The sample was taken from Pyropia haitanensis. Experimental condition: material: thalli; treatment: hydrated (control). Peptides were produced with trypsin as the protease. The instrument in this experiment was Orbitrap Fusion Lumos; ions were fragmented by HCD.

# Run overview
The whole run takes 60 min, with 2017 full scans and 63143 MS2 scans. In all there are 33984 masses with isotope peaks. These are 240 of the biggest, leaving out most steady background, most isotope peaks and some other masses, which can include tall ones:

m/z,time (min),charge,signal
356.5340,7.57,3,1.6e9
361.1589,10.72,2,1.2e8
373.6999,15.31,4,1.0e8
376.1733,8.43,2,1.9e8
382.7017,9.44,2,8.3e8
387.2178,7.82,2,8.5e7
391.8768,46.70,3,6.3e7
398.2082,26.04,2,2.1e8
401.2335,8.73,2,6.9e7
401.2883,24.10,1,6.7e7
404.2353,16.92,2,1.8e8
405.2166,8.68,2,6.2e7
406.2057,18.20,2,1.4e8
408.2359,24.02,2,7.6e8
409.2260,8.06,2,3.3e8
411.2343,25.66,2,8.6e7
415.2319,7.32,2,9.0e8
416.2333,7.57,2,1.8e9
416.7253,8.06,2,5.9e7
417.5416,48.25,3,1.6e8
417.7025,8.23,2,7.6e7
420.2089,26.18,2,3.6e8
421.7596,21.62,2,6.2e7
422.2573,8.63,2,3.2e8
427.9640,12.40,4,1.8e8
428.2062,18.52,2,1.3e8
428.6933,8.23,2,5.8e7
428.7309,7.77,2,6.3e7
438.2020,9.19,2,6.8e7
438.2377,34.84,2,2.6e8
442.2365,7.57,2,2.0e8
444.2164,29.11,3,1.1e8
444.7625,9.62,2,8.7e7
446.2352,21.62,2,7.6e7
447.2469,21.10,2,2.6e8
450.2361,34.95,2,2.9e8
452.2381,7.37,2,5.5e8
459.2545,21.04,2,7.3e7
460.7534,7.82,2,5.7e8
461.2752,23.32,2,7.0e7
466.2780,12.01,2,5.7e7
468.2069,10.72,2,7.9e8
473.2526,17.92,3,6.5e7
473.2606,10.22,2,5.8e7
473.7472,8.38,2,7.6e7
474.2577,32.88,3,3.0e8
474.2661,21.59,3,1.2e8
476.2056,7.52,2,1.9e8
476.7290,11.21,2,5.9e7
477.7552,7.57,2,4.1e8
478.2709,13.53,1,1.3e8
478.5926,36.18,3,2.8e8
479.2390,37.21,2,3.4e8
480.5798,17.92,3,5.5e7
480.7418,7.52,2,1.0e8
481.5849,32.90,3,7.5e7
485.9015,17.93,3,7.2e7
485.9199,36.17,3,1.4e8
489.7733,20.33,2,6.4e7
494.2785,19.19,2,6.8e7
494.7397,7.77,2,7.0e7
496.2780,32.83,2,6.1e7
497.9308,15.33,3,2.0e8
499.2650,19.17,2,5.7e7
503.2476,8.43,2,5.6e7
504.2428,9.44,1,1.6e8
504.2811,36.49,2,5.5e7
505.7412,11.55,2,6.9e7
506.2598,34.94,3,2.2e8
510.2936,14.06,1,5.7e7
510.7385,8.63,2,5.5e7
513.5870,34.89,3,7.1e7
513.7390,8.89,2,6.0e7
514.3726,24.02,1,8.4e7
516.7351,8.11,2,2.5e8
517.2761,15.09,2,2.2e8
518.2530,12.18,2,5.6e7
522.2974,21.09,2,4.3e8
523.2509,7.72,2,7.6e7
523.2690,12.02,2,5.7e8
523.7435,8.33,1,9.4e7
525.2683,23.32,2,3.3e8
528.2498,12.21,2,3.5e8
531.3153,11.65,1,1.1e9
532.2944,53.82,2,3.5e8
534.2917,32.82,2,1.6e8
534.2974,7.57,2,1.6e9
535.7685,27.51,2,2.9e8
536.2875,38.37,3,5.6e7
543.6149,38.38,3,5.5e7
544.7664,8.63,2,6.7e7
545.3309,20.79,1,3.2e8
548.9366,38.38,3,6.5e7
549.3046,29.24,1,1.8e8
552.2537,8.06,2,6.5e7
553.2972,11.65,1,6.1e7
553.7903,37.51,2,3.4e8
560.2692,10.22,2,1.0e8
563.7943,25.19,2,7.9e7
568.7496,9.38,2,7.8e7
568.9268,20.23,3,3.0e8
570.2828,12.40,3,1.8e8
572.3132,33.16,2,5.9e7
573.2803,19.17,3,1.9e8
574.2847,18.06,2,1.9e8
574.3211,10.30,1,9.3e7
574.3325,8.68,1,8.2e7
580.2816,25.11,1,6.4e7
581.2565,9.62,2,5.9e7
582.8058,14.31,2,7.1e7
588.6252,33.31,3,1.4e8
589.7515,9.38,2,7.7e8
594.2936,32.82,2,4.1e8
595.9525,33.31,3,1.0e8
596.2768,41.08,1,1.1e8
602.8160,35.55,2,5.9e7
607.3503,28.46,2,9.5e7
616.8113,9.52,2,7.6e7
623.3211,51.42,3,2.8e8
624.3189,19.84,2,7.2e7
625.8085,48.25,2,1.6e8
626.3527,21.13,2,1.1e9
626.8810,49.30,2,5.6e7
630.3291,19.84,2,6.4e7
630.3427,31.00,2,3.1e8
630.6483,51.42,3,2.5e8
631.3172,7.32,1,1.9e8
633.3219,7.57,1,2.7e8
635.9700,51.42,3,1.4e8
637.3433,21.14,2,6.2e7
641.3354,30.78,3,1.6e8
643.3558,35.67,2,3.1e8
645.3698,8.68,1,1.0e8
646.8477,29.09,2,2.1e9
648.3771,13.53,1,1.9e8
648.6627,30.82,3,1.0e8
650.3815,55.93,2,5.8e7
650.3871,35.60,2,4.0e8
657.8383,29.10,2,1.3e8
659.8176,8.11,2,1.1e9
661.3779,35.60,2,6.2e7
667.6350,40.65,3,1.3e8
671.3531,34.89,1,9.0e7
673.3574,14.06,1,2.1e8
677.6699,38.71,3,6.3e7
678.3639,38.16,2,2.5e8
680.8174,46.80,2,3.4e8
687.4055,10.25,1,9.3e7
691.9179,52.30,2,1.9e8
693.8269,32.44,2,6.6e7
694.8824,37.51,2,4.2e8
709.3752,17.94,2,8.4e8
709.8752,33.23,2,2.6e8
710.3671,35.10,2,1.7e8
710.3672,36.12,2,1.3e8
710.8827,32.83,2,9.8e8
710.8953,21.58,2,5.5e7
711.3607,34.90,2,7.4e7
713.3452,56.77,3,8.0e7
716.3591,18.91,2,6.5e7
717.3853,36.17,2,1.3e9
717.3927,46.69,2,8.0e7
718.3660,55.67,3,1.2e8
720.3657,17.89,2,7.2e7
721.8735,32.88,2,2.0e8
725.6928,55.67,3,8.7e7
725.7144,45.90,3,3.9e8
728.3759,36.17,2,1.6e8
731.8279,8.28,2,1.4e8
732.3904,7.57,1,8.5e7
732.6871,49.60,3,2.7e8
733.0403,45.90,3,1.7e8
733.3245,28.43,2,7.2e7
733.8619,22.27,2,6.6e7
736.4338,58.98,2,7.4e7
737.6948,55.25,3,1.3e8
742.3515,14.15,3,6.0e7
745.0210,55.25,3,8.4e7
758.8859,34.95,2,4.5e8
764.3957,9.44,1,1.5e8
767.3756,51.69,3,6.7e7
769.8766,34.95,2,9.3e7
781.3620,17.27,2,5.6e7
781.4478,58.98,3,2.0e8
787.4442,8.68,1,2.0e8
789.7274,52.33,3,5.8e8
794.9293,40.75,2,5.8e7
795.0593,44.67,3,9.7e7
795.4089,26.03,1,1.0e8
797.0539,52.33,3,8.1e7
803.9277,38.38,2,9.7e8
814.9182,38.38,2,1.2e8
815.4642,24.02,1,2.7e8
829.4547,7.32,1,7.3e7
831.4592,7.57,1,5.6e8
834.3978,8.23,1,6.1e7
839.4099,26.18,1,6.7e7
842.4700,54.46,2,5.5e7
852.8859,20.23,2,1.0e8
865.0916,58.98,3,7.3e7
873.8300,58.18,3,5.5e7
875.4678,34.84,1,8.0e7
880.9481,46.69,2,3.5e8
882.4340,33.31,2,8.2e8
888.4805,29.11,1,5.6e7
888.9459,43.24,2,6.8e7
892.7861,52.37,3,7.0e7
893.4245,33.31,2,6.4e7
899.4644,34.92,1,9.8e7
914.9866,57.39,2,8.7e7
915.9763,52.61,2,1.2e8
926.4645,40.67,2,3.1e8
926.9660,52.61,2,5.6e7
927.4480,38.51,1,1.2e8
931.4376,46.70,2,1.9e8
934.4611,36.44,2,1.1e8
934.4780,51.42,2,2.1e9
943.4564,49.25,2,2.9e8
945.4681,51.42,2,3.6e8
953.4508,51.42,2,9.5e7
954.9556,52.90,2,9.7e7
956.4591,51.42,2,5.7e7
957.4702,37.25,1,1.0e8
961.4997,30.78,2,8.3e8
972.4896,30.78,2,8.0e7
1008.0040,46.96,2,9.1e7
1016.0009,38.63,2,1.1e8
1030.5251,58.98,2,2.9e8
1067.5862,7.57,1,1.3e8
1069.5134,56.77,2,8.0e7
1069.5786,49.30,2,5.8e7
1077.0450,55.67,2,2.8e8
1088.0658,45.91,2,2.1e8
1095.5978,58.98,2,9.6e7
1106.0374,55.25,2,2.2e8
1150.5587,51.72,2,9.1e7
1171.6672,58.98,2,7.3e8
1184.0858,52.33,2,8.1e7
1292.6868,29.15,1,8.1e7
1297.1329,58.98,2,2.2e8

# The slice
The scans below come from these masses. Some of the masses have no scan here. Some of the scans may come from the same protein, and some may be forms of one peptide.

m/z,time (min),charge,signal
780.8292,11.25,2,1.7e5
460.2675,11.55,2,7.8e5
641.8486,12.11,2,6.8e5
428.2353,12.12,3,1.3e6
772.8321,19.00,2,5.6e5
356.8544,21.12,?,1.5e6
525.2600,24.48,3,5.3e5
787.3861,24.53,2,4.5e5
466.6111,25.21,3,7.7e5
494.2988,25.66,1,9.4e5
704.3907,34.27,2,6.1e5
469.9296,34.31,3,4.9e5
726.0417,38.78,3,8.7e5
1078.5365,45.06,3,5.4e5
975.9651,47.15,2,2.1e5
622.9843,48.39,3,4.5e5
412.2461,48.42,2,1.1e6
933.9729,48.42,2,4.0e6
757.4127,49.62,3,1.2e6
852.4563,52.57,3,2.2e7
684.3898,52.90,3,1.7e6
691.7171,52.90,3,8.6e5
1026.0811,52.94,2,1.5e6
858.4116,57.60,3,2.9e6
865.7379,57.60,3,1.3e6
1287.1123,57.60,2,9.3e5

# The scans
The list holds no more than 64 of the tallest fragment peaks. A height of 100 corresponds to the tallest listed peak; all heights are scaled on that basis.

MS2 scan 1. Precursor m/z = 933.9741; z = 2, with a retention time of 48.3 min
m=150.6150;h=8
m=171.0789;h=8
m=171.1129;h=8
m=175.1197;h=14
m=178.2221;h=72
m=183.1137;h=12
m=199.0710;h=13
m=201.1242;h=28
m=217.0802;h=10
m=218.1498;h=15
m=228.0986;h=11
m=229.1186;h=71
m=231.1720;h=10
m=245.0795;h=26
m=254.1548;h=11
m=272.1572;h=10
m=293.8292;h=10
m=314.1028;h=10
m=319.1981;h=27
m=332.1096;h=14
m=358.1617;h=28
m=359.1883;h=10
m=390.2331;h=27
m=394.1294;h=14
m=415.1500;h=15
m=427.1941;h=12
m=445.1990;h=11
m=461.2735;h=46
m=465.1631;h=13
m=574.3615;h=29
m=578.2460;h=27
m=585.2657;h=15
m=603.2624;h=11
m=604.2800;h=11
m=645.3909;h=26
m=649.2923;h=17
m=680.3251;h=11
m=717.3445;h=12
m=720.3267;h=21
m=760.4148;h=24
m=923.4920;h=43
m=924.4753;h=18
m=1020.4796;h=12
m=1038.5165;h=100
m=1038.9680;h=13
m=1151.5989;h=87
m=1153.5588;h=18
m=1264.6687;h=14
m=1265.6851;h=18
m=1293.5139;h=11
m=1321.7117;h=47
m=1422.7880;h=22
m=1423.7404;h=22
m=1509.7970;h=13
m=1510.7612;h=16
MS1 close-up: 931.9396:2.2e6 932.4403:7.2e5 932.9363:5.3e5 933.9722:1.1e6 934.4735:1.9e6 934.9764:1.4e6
What each peak is: 171.1129 -> internal GL, 199.0710 -> internal ES-H2O, 201.1242 -> a2, 217.0802 -> internal ES, 218.1498 -> y2, 229.1186 -> b2, 245.0795 -> internal DE, 319.1981 -> y3, 332.1096 -> internal DES, 358.1617 -> b3, 390.2331 -> y4, 445.1990 -> b4, 461.2735 -> y5, 465.1631 -> internal DYDA, 574.3615 -> y6, 603.2624 -> b6, 645.3909 -> y7, 760.4148 -> y8, 923.4920 -> y9, 1020.4796 -> y10-H2O, 1038.5165 -> y10, 1151.5989 -> y11, 1264.6687 -> y12, 1321.7117 -> y13, 1509.7970 -> y15
Likeliest peptide: LDESTGLIDYDALAATAK
Confidence: 99%

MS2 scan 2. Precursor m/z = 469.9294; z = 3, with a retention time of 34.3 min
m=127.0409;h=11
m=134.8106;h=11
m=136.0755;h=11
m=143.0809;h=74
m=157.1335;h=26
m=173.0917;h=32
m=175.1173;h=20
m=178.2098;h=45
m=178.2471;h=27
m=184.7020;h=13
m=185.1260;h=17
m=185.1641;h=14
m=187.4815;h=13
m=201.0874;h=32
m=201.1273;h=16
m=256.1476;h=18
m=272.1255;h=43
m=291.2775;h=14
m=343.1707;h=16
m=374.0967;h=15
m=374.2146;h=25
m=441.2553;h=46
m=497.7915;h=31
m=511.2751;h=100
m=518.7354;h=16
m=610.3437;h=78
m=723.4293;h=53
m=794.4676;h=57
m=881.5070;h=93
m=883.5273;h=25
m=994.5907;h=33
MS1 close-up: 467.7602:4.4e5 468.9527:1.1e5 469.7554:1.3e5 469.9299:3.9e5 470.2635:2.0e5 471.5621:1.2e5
What each peak is: 143.0809 -> b2, 173.0917 -> internal AE-CO, 175.1173 -> y1, 201.0874 -> internal AE, 272.1255 -> b3, 374.2146 -> y3, 441.2553 -> y8²⁺, 497.7915 -> y9²⁺, 511.2751 -> y4, 610.3437 -> y5, 723.4293 -> y6, 794.4676 -> y7, 881.5070 -> y8, 994.5907 -> y9
Likeliest peptide: AAEAALSALVHQAR
Confidence: 99%

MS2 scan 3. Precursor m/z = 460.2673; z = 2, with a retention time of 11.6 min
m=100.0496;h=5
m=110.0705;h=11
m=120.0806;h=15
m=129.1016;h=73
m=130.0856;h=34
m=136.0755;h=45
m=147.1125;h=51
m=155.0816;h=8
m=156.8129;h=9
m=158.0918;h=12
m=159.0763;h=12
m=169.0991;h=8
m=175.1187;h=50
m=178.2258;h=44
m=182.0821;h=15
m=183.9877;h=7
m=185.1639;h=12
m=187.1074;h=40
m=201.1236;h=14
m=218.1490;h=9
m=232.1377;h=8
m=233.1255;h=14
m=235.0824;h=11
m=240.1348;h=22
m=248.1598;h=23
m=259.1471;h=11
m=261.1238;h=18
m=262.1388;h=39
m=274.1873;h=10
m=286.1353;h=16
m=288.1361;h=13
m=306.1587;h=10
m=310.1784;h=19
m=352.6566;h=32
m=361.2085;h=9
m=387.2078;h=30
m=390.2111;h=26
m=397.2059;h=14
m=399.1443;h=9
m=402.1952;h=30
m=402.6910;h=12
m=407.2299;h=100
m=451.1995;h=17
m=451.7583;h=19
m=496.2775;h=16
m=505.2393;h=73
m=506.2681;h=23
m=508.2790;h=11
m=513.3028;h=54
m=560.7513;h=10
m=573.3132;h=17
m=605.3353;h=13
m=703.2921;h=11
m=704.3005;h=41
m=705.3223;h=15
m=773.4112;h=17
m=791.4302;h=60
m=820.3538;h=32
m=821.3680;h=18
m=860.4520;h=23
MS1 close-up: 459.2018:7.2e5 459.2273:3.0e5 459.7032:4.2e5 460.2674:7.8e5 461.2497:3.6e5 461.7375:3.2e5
What each peak is: 129.1016 -> y1-H2O, 130.0856 -> y1-NH3, 136.0755 -> imm. Y, 147.1125 -> y1, 169.0991 -> b2-NH3, 310.1784 -> y2, 387.2078 -> b7²⁺, 397.2059 -> b4-NH3, 407.2299 -> y3, 451.7583 -> p-NH3²⁺, 496.2775 -> b5-NH3, 513.3028 -> b5, 773.4112 -> b7, 791.4302 -> y7
Likeliest peptide: KGVEVPYK
Confidence: 85%

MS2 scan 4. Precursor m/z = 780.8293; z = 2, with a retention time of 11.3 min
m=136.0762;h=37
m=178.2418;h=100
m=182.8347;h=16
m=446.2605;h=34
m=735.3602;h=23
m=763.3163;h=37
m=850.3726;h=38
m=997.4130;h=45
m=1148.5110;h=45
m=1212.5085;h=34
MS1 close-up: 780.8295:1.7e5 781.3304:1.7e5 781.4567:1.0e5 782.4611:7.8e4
What each peak is: 136.0762 -> imm. Y, 446.2605 -> y4, 735.3602 -> y7, 850.3726 -> y8, 997.4130 -> y9, 1148.5110 -> y12-CH4SO, 1212.5085 -> y12
Likeliest peptide: GAGYGSAM(+15.99)DSSDIGEK
Confidence: 90%

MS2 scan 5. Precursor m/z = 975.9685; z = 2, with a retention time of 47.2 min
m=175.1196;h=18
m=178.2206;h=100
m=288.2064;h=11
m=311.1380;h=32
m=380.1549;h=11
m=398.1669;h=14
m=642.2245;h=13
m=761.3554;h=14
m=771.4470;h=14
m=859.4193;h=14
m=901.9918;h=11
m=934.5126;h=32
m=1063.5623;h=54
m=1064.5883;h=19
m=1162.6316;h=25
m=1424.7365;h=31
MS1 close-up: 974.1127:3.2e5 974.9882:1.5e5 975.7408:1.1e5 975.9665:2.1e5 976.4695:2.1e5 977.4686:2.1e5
What each peak is: 175.1196 -> y1, 288.2064 -> y2, 311.1380 -> b3, 380.1549 -> b4-H2O, 398.1669 -> b4, 642.2245 -> b6, 771.4470 -> y6, 934.5126 -> y7, 1063.5623 -> y8, 1162.6316 -> y9, 1424.7365 -> y11
Likeliest peptide: (-17.03)-QAQSEDFVEYQQQVLR
Confidence: 99%

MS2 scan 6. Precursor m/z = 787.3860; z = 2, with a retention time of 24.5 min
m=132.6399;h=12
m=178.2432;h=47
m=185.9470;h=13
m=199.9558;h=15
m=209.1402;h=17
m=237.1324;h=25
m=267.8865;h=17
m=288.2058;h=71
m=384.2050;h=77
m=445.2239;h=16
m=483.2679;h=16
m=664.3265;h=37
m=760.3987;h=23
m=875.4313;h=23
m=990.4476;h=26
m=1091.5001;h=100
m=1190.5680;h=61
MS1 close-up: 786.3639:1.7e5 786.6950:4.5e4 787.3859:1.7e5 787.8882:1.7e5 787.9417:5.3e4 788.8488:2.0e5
What each peak is: 288.2058 -> y2, 384.2050 -> b3, 483.2679 -> b4, 664.3265 -> y12²⁺, 760.3987 -> y7, 875.4313 -> y8, 990.4476 -> y9, 1091.5001 -> y10, 1190.5680 -> y11
Likeliest peptide: FVHVTDDSNGVDLR
Confidence: 99%

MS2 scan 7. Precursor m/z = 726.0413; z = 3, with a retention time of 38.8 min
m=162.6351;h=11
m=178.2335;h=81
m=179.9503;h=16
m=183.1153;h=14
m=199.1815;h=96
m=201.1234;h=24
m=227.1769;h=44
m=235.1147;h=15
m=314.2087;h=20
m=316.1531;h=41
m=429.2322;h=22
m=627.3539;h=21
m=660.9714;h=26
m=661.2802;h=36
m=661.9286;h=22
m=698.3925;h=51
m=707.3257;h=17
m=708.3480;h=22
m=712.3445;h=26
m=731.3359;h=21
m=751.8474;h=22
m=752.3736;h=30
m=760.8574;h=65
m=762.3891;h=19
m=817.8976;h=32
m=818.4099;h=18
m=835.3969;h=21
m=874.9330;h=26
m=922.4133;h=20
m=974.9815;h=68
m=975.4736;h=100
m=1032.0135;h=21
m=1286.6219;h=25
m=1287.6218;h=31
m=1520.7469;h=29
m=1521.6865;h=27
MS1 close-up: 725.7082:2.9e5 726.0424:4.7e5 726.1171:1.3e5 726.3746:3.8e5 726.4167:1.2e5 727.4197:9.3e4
What each peak is: 199.1815 -> a2, 227.1769 -> b2, 314.2087 -> b3, 316.1531 -> internal SLD, 627.3539 -> b12²⁺, 712.3445 -> y13²⁺, 751.8474 -> y14-H2O²⁺, 760.8574 -> y14²⁺, 922.4133 -> y8, 974.9815 -> y18²⁺
Likeliest peptide: ILSLDLPHGGHLSHGFMTDK with an M+1 precursor
Confidence: 90%

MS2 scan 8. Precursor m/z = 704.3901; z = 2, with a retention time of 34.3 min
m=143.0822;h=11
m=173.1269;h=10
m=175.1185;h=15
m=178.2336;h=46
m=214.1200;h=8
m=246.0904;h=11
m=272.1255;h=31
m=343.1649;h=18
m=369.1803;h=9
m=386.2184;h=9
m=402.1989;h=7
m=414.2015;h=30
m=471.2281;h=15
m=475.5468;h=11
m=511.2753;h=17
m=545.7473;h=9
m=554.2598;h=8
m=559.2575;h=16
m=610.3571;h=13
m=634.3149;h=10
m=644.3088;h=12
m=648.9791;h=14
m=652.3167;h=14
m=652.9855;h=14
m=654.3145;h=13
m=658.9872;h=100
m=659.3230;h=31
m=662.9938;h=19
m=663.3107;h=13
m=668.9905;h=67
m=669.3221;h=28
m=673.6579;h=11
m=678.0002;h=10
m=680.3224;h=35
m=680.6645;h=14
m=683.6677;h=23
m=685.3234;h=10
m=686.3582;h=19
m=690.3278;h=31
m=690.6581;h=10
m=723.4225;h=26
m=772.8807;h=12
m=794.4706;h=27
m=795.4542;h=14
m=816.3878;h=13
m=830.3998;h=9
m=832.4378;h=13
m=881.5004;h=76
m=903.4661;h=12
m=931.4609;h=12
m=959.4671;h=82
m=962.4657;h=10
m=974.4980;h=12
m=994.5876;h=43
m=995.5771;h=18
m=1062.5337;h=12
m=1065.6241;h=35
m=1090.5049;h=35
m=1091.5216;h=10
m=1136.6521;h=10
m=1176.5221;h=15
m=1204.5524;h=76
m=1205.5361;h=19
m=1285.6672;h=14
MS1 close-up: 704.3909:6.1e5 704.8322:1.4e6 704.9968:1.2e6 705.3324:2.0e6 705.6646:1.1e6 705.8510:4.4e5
The same neutral mass as scan 2, in a different charge state and at about the same time. Recurring here: that scan's b2, b3, y1, y4, y6, y7, y8 and y9.
What each peak is: 143.0822 -> b2, 175.1185 -> y1, 272.1255 -> b3, 343.1649 -> b4, 414.2015 -> b5, 511.2753 -> y4, 723.4225 -> y6, 794.4706 -> y7, 881.5004 -> y8, 994.5876 -> y9, 1065.6241 -> y10, 1136.6521 -> y11
Likeliest peptide: AAEAALSALVHQAR
Confidence: 99%

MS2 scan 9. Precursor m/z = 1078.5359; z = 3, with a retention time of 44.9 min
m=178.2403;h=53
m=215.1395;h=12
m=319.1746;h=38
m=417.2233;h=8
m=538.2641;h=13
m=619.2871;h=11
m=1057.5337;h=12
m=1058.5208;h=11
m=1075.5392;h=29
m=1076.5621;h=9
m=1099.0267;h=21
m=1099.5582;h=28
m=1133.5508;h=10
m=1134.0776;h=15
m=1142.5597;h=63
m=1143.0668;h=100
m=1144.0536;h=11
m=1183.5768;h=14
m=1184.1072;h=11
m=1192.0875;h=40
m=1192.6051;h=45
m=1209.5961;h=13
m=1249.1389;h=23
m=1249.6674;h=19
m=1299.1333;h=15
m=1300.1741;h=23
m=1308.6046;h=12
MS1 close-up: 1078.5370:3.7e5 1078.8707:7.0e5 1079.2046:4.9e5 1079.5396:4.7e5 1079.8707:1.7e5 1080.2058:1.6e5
What each peak is: 215.1395 -> b2, 319.1746 -> y3, 538.2641 -> y10²⁺, 1057.5337 -> y10-H2O, 1058.5208 -> y10-NH3, 1075.5392 -> y10, 1099.0267 -> y21²⁺, 1133.5508 -> b12-H2O, 1142.5597 -> y22²⁺, 1143.0668 -> y22²⁺ iso1, 1183.5768 -> y23-NH3²⁺, 1192.0875 -> y23²⁺, 1299.1333 -> y25²⁺
Likeliest peptide: LTSDGYTLVSGGTSNHLQLVDLRPSGMDGSR
Confidence: 60%

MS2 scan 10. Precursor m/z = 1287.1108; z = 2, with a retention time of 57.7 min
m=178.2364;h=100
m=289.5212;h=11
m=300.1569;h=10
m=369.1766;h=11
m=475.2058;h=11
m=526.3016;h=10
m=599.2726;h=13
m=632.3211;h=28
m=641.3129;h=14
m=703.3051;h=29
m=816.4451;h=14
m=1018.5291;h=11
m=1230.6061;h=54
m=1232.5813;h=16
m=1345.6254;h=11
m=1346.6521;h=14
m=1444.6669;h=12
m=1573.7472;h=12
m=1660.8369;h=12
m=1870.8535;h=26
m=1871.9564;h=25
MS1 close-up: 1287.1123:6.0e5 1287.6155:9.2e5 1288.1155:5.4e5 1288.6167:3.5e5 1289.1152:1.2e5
What each peak is: 300.1569 -> b3, 369.1766 -> b4-H2O, 632.3211 -> y5, 641.3129 -> internal PLSEVD, 703.3051 -> b7, 816.4451 -> y7, 1018.5291 -> y9, 1230.6061 -> y11, 1345.6254 -> y12, 1573.7472 -> y14
Likeliest peptide: DIASMNAPLSEVDPDMAAIIENEK
Confidence: 90%

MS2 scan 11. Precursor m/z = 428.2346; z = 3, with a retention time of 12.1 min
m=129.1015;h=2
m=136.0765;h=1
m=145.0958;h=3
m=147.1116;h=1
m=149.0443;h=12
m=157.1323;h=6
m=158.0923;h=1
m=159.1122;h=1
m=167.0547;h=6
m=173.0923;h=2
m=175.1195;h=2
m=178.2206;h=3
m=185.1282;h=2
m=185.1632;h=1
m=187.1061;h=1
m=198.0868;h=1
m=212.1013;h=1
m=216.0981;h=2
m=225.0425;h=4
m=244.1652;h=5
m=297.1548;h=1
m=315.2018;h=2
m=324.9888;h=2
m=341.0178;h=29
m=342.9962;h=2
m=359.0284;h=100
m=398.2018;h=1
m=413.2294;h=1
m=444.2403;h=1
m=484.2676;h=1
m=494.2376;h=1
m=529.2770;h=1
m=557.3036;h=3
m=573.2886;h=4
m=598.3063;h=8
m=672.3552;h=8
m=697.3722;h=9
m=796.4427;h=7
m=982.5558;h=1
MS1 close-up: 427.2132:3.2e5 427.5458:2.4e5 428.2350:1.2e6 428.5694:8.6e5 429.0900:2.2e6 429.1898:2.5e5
What each peak is: 145.0958 -> a2, 158.0923 -> y1-NH3, 173.0923 -> b2, 175.1195 -> y1, 212.1013 -> b3-H2O, 413.2294 -> y3, 484.2676 -> y4, 598.3063 -> y5, 697.3722 -> y6, 796.4427 -> y7, 982.5558 -> y9
Likeliest peptide: ATGASVVVNATHR
Confidence: 99%

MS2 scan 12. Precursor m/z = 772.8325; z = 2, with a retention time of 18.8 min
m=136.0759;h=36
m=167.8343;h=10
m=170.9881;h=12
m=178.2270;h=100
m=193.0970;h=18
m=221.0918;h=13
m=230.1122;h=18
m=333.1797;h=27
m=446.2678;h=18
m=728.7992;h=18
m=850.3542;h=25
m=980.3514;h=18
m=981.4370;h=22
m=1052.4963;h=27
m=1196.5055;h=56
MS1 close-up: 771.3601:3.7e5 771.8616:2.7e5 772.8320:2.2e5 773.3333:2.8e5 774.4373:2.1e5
Against scan 4, the neutral mass is about 15.99 Da lighter. Recurring here: scan 4's y4. Shifted by that mass: that scan's y9 to 981.4370, y12 to 1196.5055.
What each peak is: 136.0759 -> imm. Y, 333.1797 -> y3, 446.2678 -> y4, 981.4370 -> y9, 1196.5055 -> y12
Likeliest peptide: GAGYGSAMDSSDIGEK
Confidence: 90%

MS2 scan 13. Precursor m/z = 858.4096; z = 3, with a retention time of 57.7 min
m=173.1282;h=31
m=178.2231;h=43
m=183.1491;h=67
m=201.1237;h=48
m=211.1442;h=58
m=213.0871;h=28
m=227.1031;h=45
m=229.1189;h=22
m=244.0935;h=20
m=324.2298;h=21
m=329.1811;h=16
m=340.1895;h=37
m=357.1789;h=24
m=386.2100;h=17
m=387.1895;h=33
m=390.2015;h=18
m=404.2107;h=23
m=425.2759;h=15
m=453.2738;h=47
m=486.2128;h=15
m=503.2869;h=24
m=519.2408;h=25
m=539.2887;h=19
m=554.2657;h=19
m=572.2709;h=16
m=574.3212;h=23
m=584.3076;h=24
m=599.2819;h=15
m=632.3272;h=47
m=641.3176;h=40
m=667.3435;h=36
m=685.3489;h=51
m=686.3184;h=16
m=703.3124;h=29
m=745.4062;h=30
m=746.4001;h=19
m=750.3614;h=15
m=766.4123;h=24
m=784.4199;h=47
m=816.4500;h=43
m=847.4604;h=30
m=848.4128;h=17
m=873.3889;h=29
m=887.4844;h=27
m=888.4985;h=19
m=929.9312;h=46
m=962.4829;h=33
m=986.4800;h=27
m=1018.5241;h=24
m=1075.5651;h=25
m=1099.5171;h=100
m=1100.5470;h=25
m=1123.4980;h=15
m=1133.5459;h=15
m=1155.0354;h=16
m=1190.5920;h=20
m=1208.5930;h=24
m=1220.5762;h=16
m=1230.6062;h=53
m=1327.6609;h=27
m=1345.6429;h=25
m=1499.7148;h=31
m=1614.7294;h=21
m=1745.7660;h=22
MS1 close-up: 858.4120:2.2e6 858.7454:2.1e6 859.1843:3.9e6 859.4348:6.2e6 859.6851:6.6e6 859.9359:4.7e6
Same neutral mass as scan 10, at another charge and at about the same time. Shared peaks include that scan's b7, y5, y7, y9, y11 and y12.
What each peak is: 201.1237 -> a2, 229.1189 -> b2, 357.1789 -> internal IEN, 387.1895 -> b4, 390.2015 -> y3, 519.2408 -> y4, 632.3272 -> y5, 641.3176 -> internal PLSEVD, 703.3124 -> b7, 745.4062 -> y6, 816.4500 -> y7, 887.4844 -> y8, 962.4829 -> y18-H2O²⁺, 1018.5241 -> y9, 1133.5459 -> y10, 1220.5762 -> y23-H2O²⁺, 1230.6062 -> y11, 1345.6429 -> y12
Likeliest peptide: DIASMNAPLSEVDPDMAAIIENEK
Confidence: 99%
Apparently also in the isolation window: TVQDAGLVPIIEPEILMDGDHDIDTTAAVQEK, 4+, precursor 859.18. Ions: 329.1811 -> b3, 503.2869 -> y4, 572.2709 -> b6, 574.3212 -> y5, 685.3489 -> b7, 784.4199 -> b8, 847.4604 -> y8, 1075.5651 -> y10, 1190.5920 -> y11, 1327.6609 -> y12, 1614.7294 -> y15, 1745.7660 -> y16

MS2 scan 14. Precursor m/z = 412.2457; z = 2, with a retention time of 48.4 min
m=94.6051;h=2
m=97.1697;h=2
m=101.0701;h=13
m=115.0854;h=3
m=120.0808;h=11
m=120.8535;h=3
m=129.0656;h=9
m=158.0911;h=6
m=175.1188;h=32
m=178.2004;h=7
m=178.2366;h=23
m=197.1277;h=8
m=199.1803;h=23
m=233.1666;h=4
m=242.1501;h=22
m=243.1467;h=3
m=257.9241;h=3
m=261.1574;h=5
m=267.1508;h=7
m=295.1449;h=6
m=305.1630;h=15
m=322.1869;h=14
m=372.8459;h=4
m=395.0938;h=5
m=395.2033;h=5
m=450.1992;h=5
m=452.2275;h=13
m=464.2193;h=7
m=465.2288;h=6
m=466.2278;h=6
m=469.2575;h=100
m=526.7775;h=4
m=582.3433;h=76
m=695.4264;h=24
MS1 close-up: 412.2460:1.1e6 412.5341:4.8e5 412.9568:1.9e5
What each peak is: 101.0701 -> a2, 120.0808 -> imm. F, 129.0656 -> b2, 158.0911 -> y1-NH3, 175.1188 -> y1, 233.1666 -> internal IF-CO, 242.1501 -> b3, 261.1574 -> internal IF, 267.1508 -> internal FF-CO, 295.1449 -> internal FF, 305.1630 -> y2-NH3, 322.1869 -> y2, 452.2275 -> y3-NH3, 469.2575 -> y3, 582.3433 -> y4, 695.4264 -> y5
Likeliest peptide: GALIFFR
Confidence: 99%

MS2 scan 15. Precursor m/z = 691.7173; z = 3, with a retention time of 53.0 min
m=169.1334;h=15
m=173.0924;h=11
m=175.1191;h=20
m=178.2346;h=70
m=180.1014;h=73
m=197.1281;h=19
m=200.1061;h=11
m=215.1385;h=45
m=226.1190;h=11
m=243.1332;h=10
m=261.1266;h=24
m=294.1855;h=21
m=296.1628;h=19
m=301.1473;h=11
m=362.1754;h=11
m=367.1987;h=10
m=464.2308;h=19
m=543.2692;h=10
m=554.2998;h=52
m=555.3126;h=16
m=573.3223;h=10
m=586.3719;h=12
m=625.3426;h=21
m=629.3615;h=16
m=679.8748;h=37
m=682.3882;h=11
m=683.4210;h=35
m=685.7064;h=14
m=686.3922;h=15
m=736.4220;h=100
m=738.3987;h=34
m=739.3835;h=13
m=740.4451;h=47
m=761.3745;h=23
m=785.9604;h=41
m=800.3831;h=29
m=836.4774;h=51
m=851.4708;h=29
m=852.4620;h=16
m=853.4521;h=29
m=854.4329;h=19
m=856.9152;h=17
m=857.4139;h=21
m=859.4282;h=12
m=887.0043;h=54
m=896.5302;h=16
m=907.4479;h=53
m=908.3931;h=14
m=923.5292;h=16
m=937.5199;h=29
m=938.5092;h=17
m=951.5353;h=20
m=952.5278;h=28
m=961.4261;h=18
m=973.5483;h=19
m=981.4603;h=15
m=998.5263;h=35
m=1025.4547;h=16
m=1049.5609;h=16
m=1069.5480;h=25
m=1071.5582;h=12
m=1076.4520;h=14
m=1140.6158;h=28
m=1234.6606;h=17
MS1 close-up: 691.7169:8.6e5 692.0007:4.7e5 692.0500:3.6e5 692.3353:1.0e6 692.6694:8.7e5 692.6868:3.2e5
What each peak is: 175.1191 -> y1, 200.1061 -> b3, 226.1190 -> internal PGA, 301.1473 -> b4, 586.3719 -> y6, 629.3615 -> y13²⁺, 679.8748 -> y14²⁺, 683.4210 -> y7, 685.7064 -> p-H2O³⁺, 736.4220 -> y15²⁺, 740.4451 -> y8, 785.9604 -> y16²⁺, 836.4774 -> y17²⁺, 887.0043 -> y18²⁺, 896.5302 -> y10, 937.5199 -> y19²⁺
Likeliest peptide: GAATTTVITLPEGVGPGAIIGR with a sodium ion in place of a proton (+21.982 Da) (unlocalised)
Confidence: 90%

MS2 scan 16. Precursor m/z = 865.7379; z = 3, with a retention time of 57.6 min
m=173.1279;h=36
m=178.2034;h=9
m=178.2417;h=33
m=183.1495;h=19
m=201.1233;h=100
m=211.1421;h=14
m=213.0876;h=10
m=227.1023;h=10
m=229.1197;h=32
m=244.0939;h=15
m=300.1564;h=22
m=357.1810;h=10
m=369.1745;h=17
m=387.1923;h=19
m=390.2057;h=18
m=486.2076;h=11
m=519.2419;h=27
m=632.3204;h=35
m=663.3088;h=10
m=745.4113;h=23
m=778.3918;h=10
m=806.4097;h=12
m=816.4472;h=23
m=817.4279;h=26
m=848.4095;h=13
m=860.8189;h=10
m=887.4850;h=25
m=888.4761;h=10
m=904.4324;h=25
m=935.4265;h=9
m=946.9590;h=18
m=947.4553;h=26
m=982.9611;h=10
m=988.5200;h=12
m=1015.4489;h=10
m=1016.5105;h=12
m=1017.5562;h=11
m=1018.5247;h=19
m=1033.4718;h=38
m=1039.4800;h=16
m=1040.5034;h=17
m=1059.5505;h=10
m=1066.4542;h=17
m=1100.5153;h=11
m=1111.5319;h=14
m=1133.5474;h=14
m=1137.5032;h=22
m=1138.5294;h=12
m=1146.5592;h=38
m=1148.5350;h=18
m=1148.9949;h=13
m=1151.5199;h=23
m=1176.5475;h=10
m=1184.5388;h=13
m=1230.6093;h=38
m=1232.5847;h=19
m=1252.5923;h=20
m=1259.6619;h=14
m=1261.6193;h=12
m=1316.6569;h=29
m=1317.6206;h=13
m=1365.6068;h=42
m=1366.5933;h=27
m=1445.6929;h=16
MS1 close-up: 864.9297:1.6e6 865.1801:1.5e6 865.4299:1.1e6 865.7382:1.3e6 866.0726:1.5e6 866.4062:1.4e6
Against scan 10, this peptide measures about 21.98 Da heavier. Recurring here: scan 10's b3, y5, y7, y9 and y11.
What each peak is: 201.1233 -> a2, 213.0876 -> internal DP, 229.1197 -> b2, 244.0939 -> internal EN, 300.1564 -> b3, 357.1810 -> internal IEN, 369.1745 -> b4-H2O, 387.1923 -> b4, 390.2057 -> y3, 519.2419 -> y4, 632.3204 -> y5, 745.4113 -> y6, 816.4472 -> y7, 887.4850 -> y8, 946.9590 -> y17²⁺, 947.4553 -> y17²⁺ iso1, 1018.5247 -> y9, 1039.4800 -> y19²⁺, 1133.5474 -> y10, 1148.5350 -> y21²⁺, 1151.5199 -> b11, 1230.6093 -> y11, 1365.6068 -> b13
Likeliest peptide: DIASMNAPLSEVDPDMAAIIENEK + a sodium ion in place of a proton (+21.982 Da) (site open)
Confidence: 90%

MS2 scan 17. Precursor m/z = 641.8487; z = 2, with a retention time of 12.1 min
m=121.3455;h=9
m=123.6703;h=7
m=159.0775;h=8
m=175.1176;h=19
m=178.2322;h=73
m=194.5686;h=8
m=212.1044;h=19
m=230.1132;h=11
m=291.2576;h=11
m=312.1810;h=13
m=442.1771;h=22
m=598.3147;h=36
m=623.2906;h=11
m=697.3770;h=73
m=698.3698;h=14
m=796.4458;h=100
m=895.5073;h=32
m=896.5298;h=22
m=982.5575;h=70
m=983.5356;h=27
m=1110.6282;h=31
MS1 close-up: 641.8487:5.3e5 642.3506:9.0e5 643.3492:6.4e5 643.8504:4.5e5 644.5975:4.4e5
The same neutral mass as scan 11, in a different charge state and at about the same time. Recurring here: that scan's y1, y5, y6, y7 and y9.
What each peak is: 159.0775 -> internal TG, 175.1176 -> y1, 212.1044 -> b3-H2O, 230.1132 -> b3, 312.1810 -> y2, 598.3147 -> y5, 697.3770 -> y6, 796.4458 -> y7, 895.5073 -> y8, 982.5575 -> y9
Likeliest peptide: ATGASVVVNATHR
Confidence: 99%

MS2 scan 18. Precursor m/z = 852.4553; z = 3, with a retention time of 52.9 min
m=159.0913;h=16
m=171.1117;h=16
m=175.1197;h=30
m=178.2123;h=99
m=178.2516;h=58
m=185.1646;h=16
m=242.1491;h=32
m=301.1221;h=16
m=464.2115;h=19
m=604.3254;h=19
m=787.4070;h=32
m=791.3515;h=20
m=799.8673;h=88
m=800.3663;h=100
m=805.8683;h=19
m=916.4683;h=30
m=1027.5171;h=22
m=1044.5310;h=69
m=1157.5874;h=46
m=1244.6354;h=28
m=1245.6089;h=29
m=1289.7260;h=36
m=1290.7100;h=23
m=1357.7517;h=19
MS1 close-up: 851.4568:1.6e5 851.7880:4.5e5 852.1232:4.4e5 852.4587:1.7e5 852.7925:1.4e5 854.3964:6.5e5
What each peak is: -
Likeliest peptide: no confident match

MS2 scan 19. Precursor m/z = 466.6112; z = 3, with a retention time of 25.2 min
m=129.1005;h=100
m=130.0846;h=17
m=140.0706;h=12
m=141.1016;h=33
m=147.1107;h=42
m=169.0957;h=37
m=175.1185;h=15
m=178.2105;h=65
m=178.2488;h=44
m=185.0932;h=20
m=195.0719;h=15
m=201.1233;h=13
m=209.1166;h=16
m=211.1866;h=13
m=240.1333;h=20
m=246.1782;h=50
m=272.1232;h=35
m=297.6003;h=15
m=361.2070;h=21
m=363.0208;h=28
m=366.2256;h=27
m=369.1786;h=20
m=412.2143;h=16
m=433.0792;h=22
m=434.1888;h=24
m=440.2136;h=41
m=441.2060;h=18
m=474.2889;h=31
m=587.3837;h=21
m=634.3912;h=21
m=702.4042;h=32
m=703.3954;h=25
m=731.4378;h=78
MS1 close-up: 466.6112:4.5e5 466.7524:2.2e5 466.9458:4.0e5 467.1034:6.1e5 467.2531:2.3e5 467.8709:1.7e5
What each peak is: 129.1005 -> y1-H2O, 130.0846 -> y1-NH3, 141.1016 -> a2, 147.1107 -> y1, 169.0957 -> b2, 240.1333 -> b3, 272.1232 -> internal AAE, 366.2256 -> y7²⁺, 369.1786 -> b4, 440.2136 -> b5, 634.3912 -> y6, 731.4378 -> y7
Likeliest peptide: PAAEAVKPAVVAFK
Confidence: 99%

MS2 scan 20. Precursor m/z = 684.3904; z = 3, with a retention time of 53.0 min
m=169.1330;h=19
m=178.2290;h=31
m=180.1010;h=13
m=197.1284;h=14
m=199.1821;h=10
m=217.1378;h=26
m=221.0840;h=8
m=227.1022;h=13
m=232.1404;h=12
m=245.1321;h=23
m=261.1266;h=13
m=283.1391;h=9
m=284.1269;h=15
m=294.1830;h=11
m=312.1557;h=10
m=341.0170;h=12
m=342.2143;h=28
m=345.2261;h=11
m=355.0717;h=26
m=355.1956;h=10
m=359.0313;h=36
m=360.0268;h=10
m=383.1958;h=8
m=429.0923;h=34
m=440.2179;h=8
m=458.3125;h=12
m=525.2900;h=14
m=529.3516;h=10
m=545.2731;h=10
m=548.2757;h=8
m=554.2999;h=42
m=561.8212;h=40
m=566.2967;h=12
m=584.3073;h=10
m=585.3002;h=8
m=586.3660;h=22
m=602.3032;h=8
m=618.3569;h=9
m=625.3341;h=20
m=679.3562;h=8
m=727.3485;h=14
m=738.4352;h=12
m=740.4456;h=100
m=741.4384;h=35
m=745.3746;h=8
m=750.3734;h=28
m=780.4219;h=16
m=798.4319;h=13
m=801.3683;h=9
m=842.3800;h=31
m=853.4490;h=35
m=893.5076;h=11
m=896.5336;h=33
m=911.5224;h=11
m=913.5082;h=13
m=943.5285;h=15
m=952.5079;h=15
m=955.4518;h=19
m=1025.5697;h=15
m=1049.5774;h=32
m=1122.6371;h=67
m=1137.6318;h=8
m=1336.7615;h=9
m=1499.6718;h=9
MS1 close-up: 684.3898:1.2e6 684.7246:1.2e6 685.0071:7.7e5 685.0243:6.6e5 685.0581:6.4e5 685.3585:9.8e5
Against scan 15, this peptide measures about 21.98 Da lighter. The peaks in common include that scan's y6, y8 and y10. Shifted by that mass, divided by the ion's charge: that scan's y13²⁺ to 618.3569.
What each peak is: 232.1404 -> y2, 283.1391 -> b4-H2O, 284.1269 -> internal PEG, 342.2143 -> y7²⁺, 345.2261 -> y3, 383.1958 -> internal PEGV, 440.2179 -> internal PEGVG, 458.3125 -> y4, 529.3516 -> y5, 561.8212 -> y12²⁺, 584.3073 -> b7-H2O, 586.3660 -> y6, 602.3032 -> b7, 618.3569 -> y13²⁺, 740.4456 -> y8, 798.4319 -> b9-H2O, 896.5336 -> y10, 911.5224 -> b10-H2O, 1025.5697 -> y11, 1122.6371 -> y12, 1137.6318 -> b12-H2O, 1336.7615 -> y14
Likeliest peptide: GAATTTVITLPEGVGPGAIIGR
Confidence: 99%

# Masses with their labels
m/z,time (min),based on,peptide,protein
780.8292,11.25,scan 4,GAGYGSAM(+15.99)DSSDIGEK,Uncharacterized protein (A0ACC3BZ39)
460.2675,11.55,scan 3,KGVEVPYK,glycine hydroxymethyltransferase (A0A344TAZ9)
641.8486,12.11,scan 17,ATGASVVVNATHR,Uncharacterized protein (A0ACC3BZ39)
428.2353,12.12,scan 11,ATGASVVVNATHR,Uncharacterized protein (A0ACC3BZ39)
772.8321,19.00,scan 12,GAGYGSAMDSSDIGEK,Uncharacterized protein (A0ACC3BZ39)
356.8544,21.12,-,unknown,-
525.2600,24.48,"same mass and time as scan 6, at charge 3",FVHVTDDSNGVDLR,Uncharacterized protein (A0ACC3BZ39)
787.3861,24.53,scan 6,FVHVTDDSNGVDLR,Uncharacterized protein (A0ACC3BZ39)
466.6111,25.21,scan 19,PAAEAVKPAVVAFK,Uncharacterized protein (A0ACC3BKQ5)
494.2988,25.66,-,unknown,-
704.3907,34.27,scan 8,AAEAALSALVHQAR,Uncharacterized protein (A0ACC3BZ39)
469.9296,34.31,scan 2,AAEAALSALVHQAR,Uncharacterized protein (A0ACC3BZ39)
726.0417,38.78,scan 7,ILSLDLPHGGHLSHGFMTDK with an M+1 precursor,glycine hydroxymethyltransferase (A0A344TAZ9)
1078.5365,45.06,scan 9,LTSDGYTLVSGGTSNHLQLVDLRPSGMDGSR (uncertain),"glycine hydroxymethyltransferase (A0A344TAZ9), if the peptide is right"
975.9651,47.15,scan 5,(-17.03)-QAQSEDFVEYQQQVLR,glycine hydroxymethyltransferase (A0A344TAZ9)
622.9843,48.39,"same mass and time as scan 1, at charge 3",LDESTGLIDYDALAATAK,glycine hydroxymethyltransferase (A0A344TAZ9)
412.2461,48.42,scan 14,GALIFFR,glycine hydroxymethyltransferase (A0A344TAZ9)
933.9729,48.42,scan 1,LDESTGLIDYDALAATAK,glycine hydroxymethyltransferase (A0A344TAZ9)
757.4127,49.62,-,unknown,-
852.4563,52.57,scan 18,unknown,-
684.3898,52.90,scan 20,GAATTTVITLPEGVGPGAIIGR,Uncharacterized protein (A0ACC3BZ39)
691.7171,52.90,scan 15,GAATTTVITLPEGVGPGAIIGR + a sodium ion in place of a proton (+21.982 Da) (site open),Uncharacterized protein (A0ACC3BZ39)
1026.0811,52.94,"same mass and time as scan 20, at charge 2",GAATTTVITLPEGVGPGAIIGR,Uncharacterized protein (A0ACC3BZ39)
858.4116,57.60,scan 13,DIASMNAPLSEVDPDMAAIIENEK,glycine hydroxymethyltransferase (A0A344TAZ9)
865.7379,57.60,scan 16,"DIASMNAPLSEVDPDMAAIIENEK and a sodium ion in place of a proton (+21.982 Da), position not fixed by the fragments",glycine hydroxymethyltransferase (A0A344TAZ9)
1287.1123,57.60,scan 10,DIASMNAPLSEVDPDMAAIIENEK,glycine hydroxymethyltransferase (A0A344TAZ9)

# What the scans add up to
- Scans 1, 3, 5, 7, 10, 13, 14 and 16: 6 peptides of glycine hydroxymethyltransferase (A0A344TAZ9, Pyropia haitanensis). These scans cover residues 36-59, 156-175, 192-209, 282-288, 297-304 and 335-350 of its 497 residues. Scan 9 may belong here too.
- Scans 2, 4, 6, 8, 11, 12, 15, 17 and 20: 5 peptides of Uncharacterized protein (I4F81_005687, A0ACC3BZ39, Pyropia yezoensis). These scans cover residues 17-38, 49-61, 162-175, 200-213 and 508-523 of its 586 residues.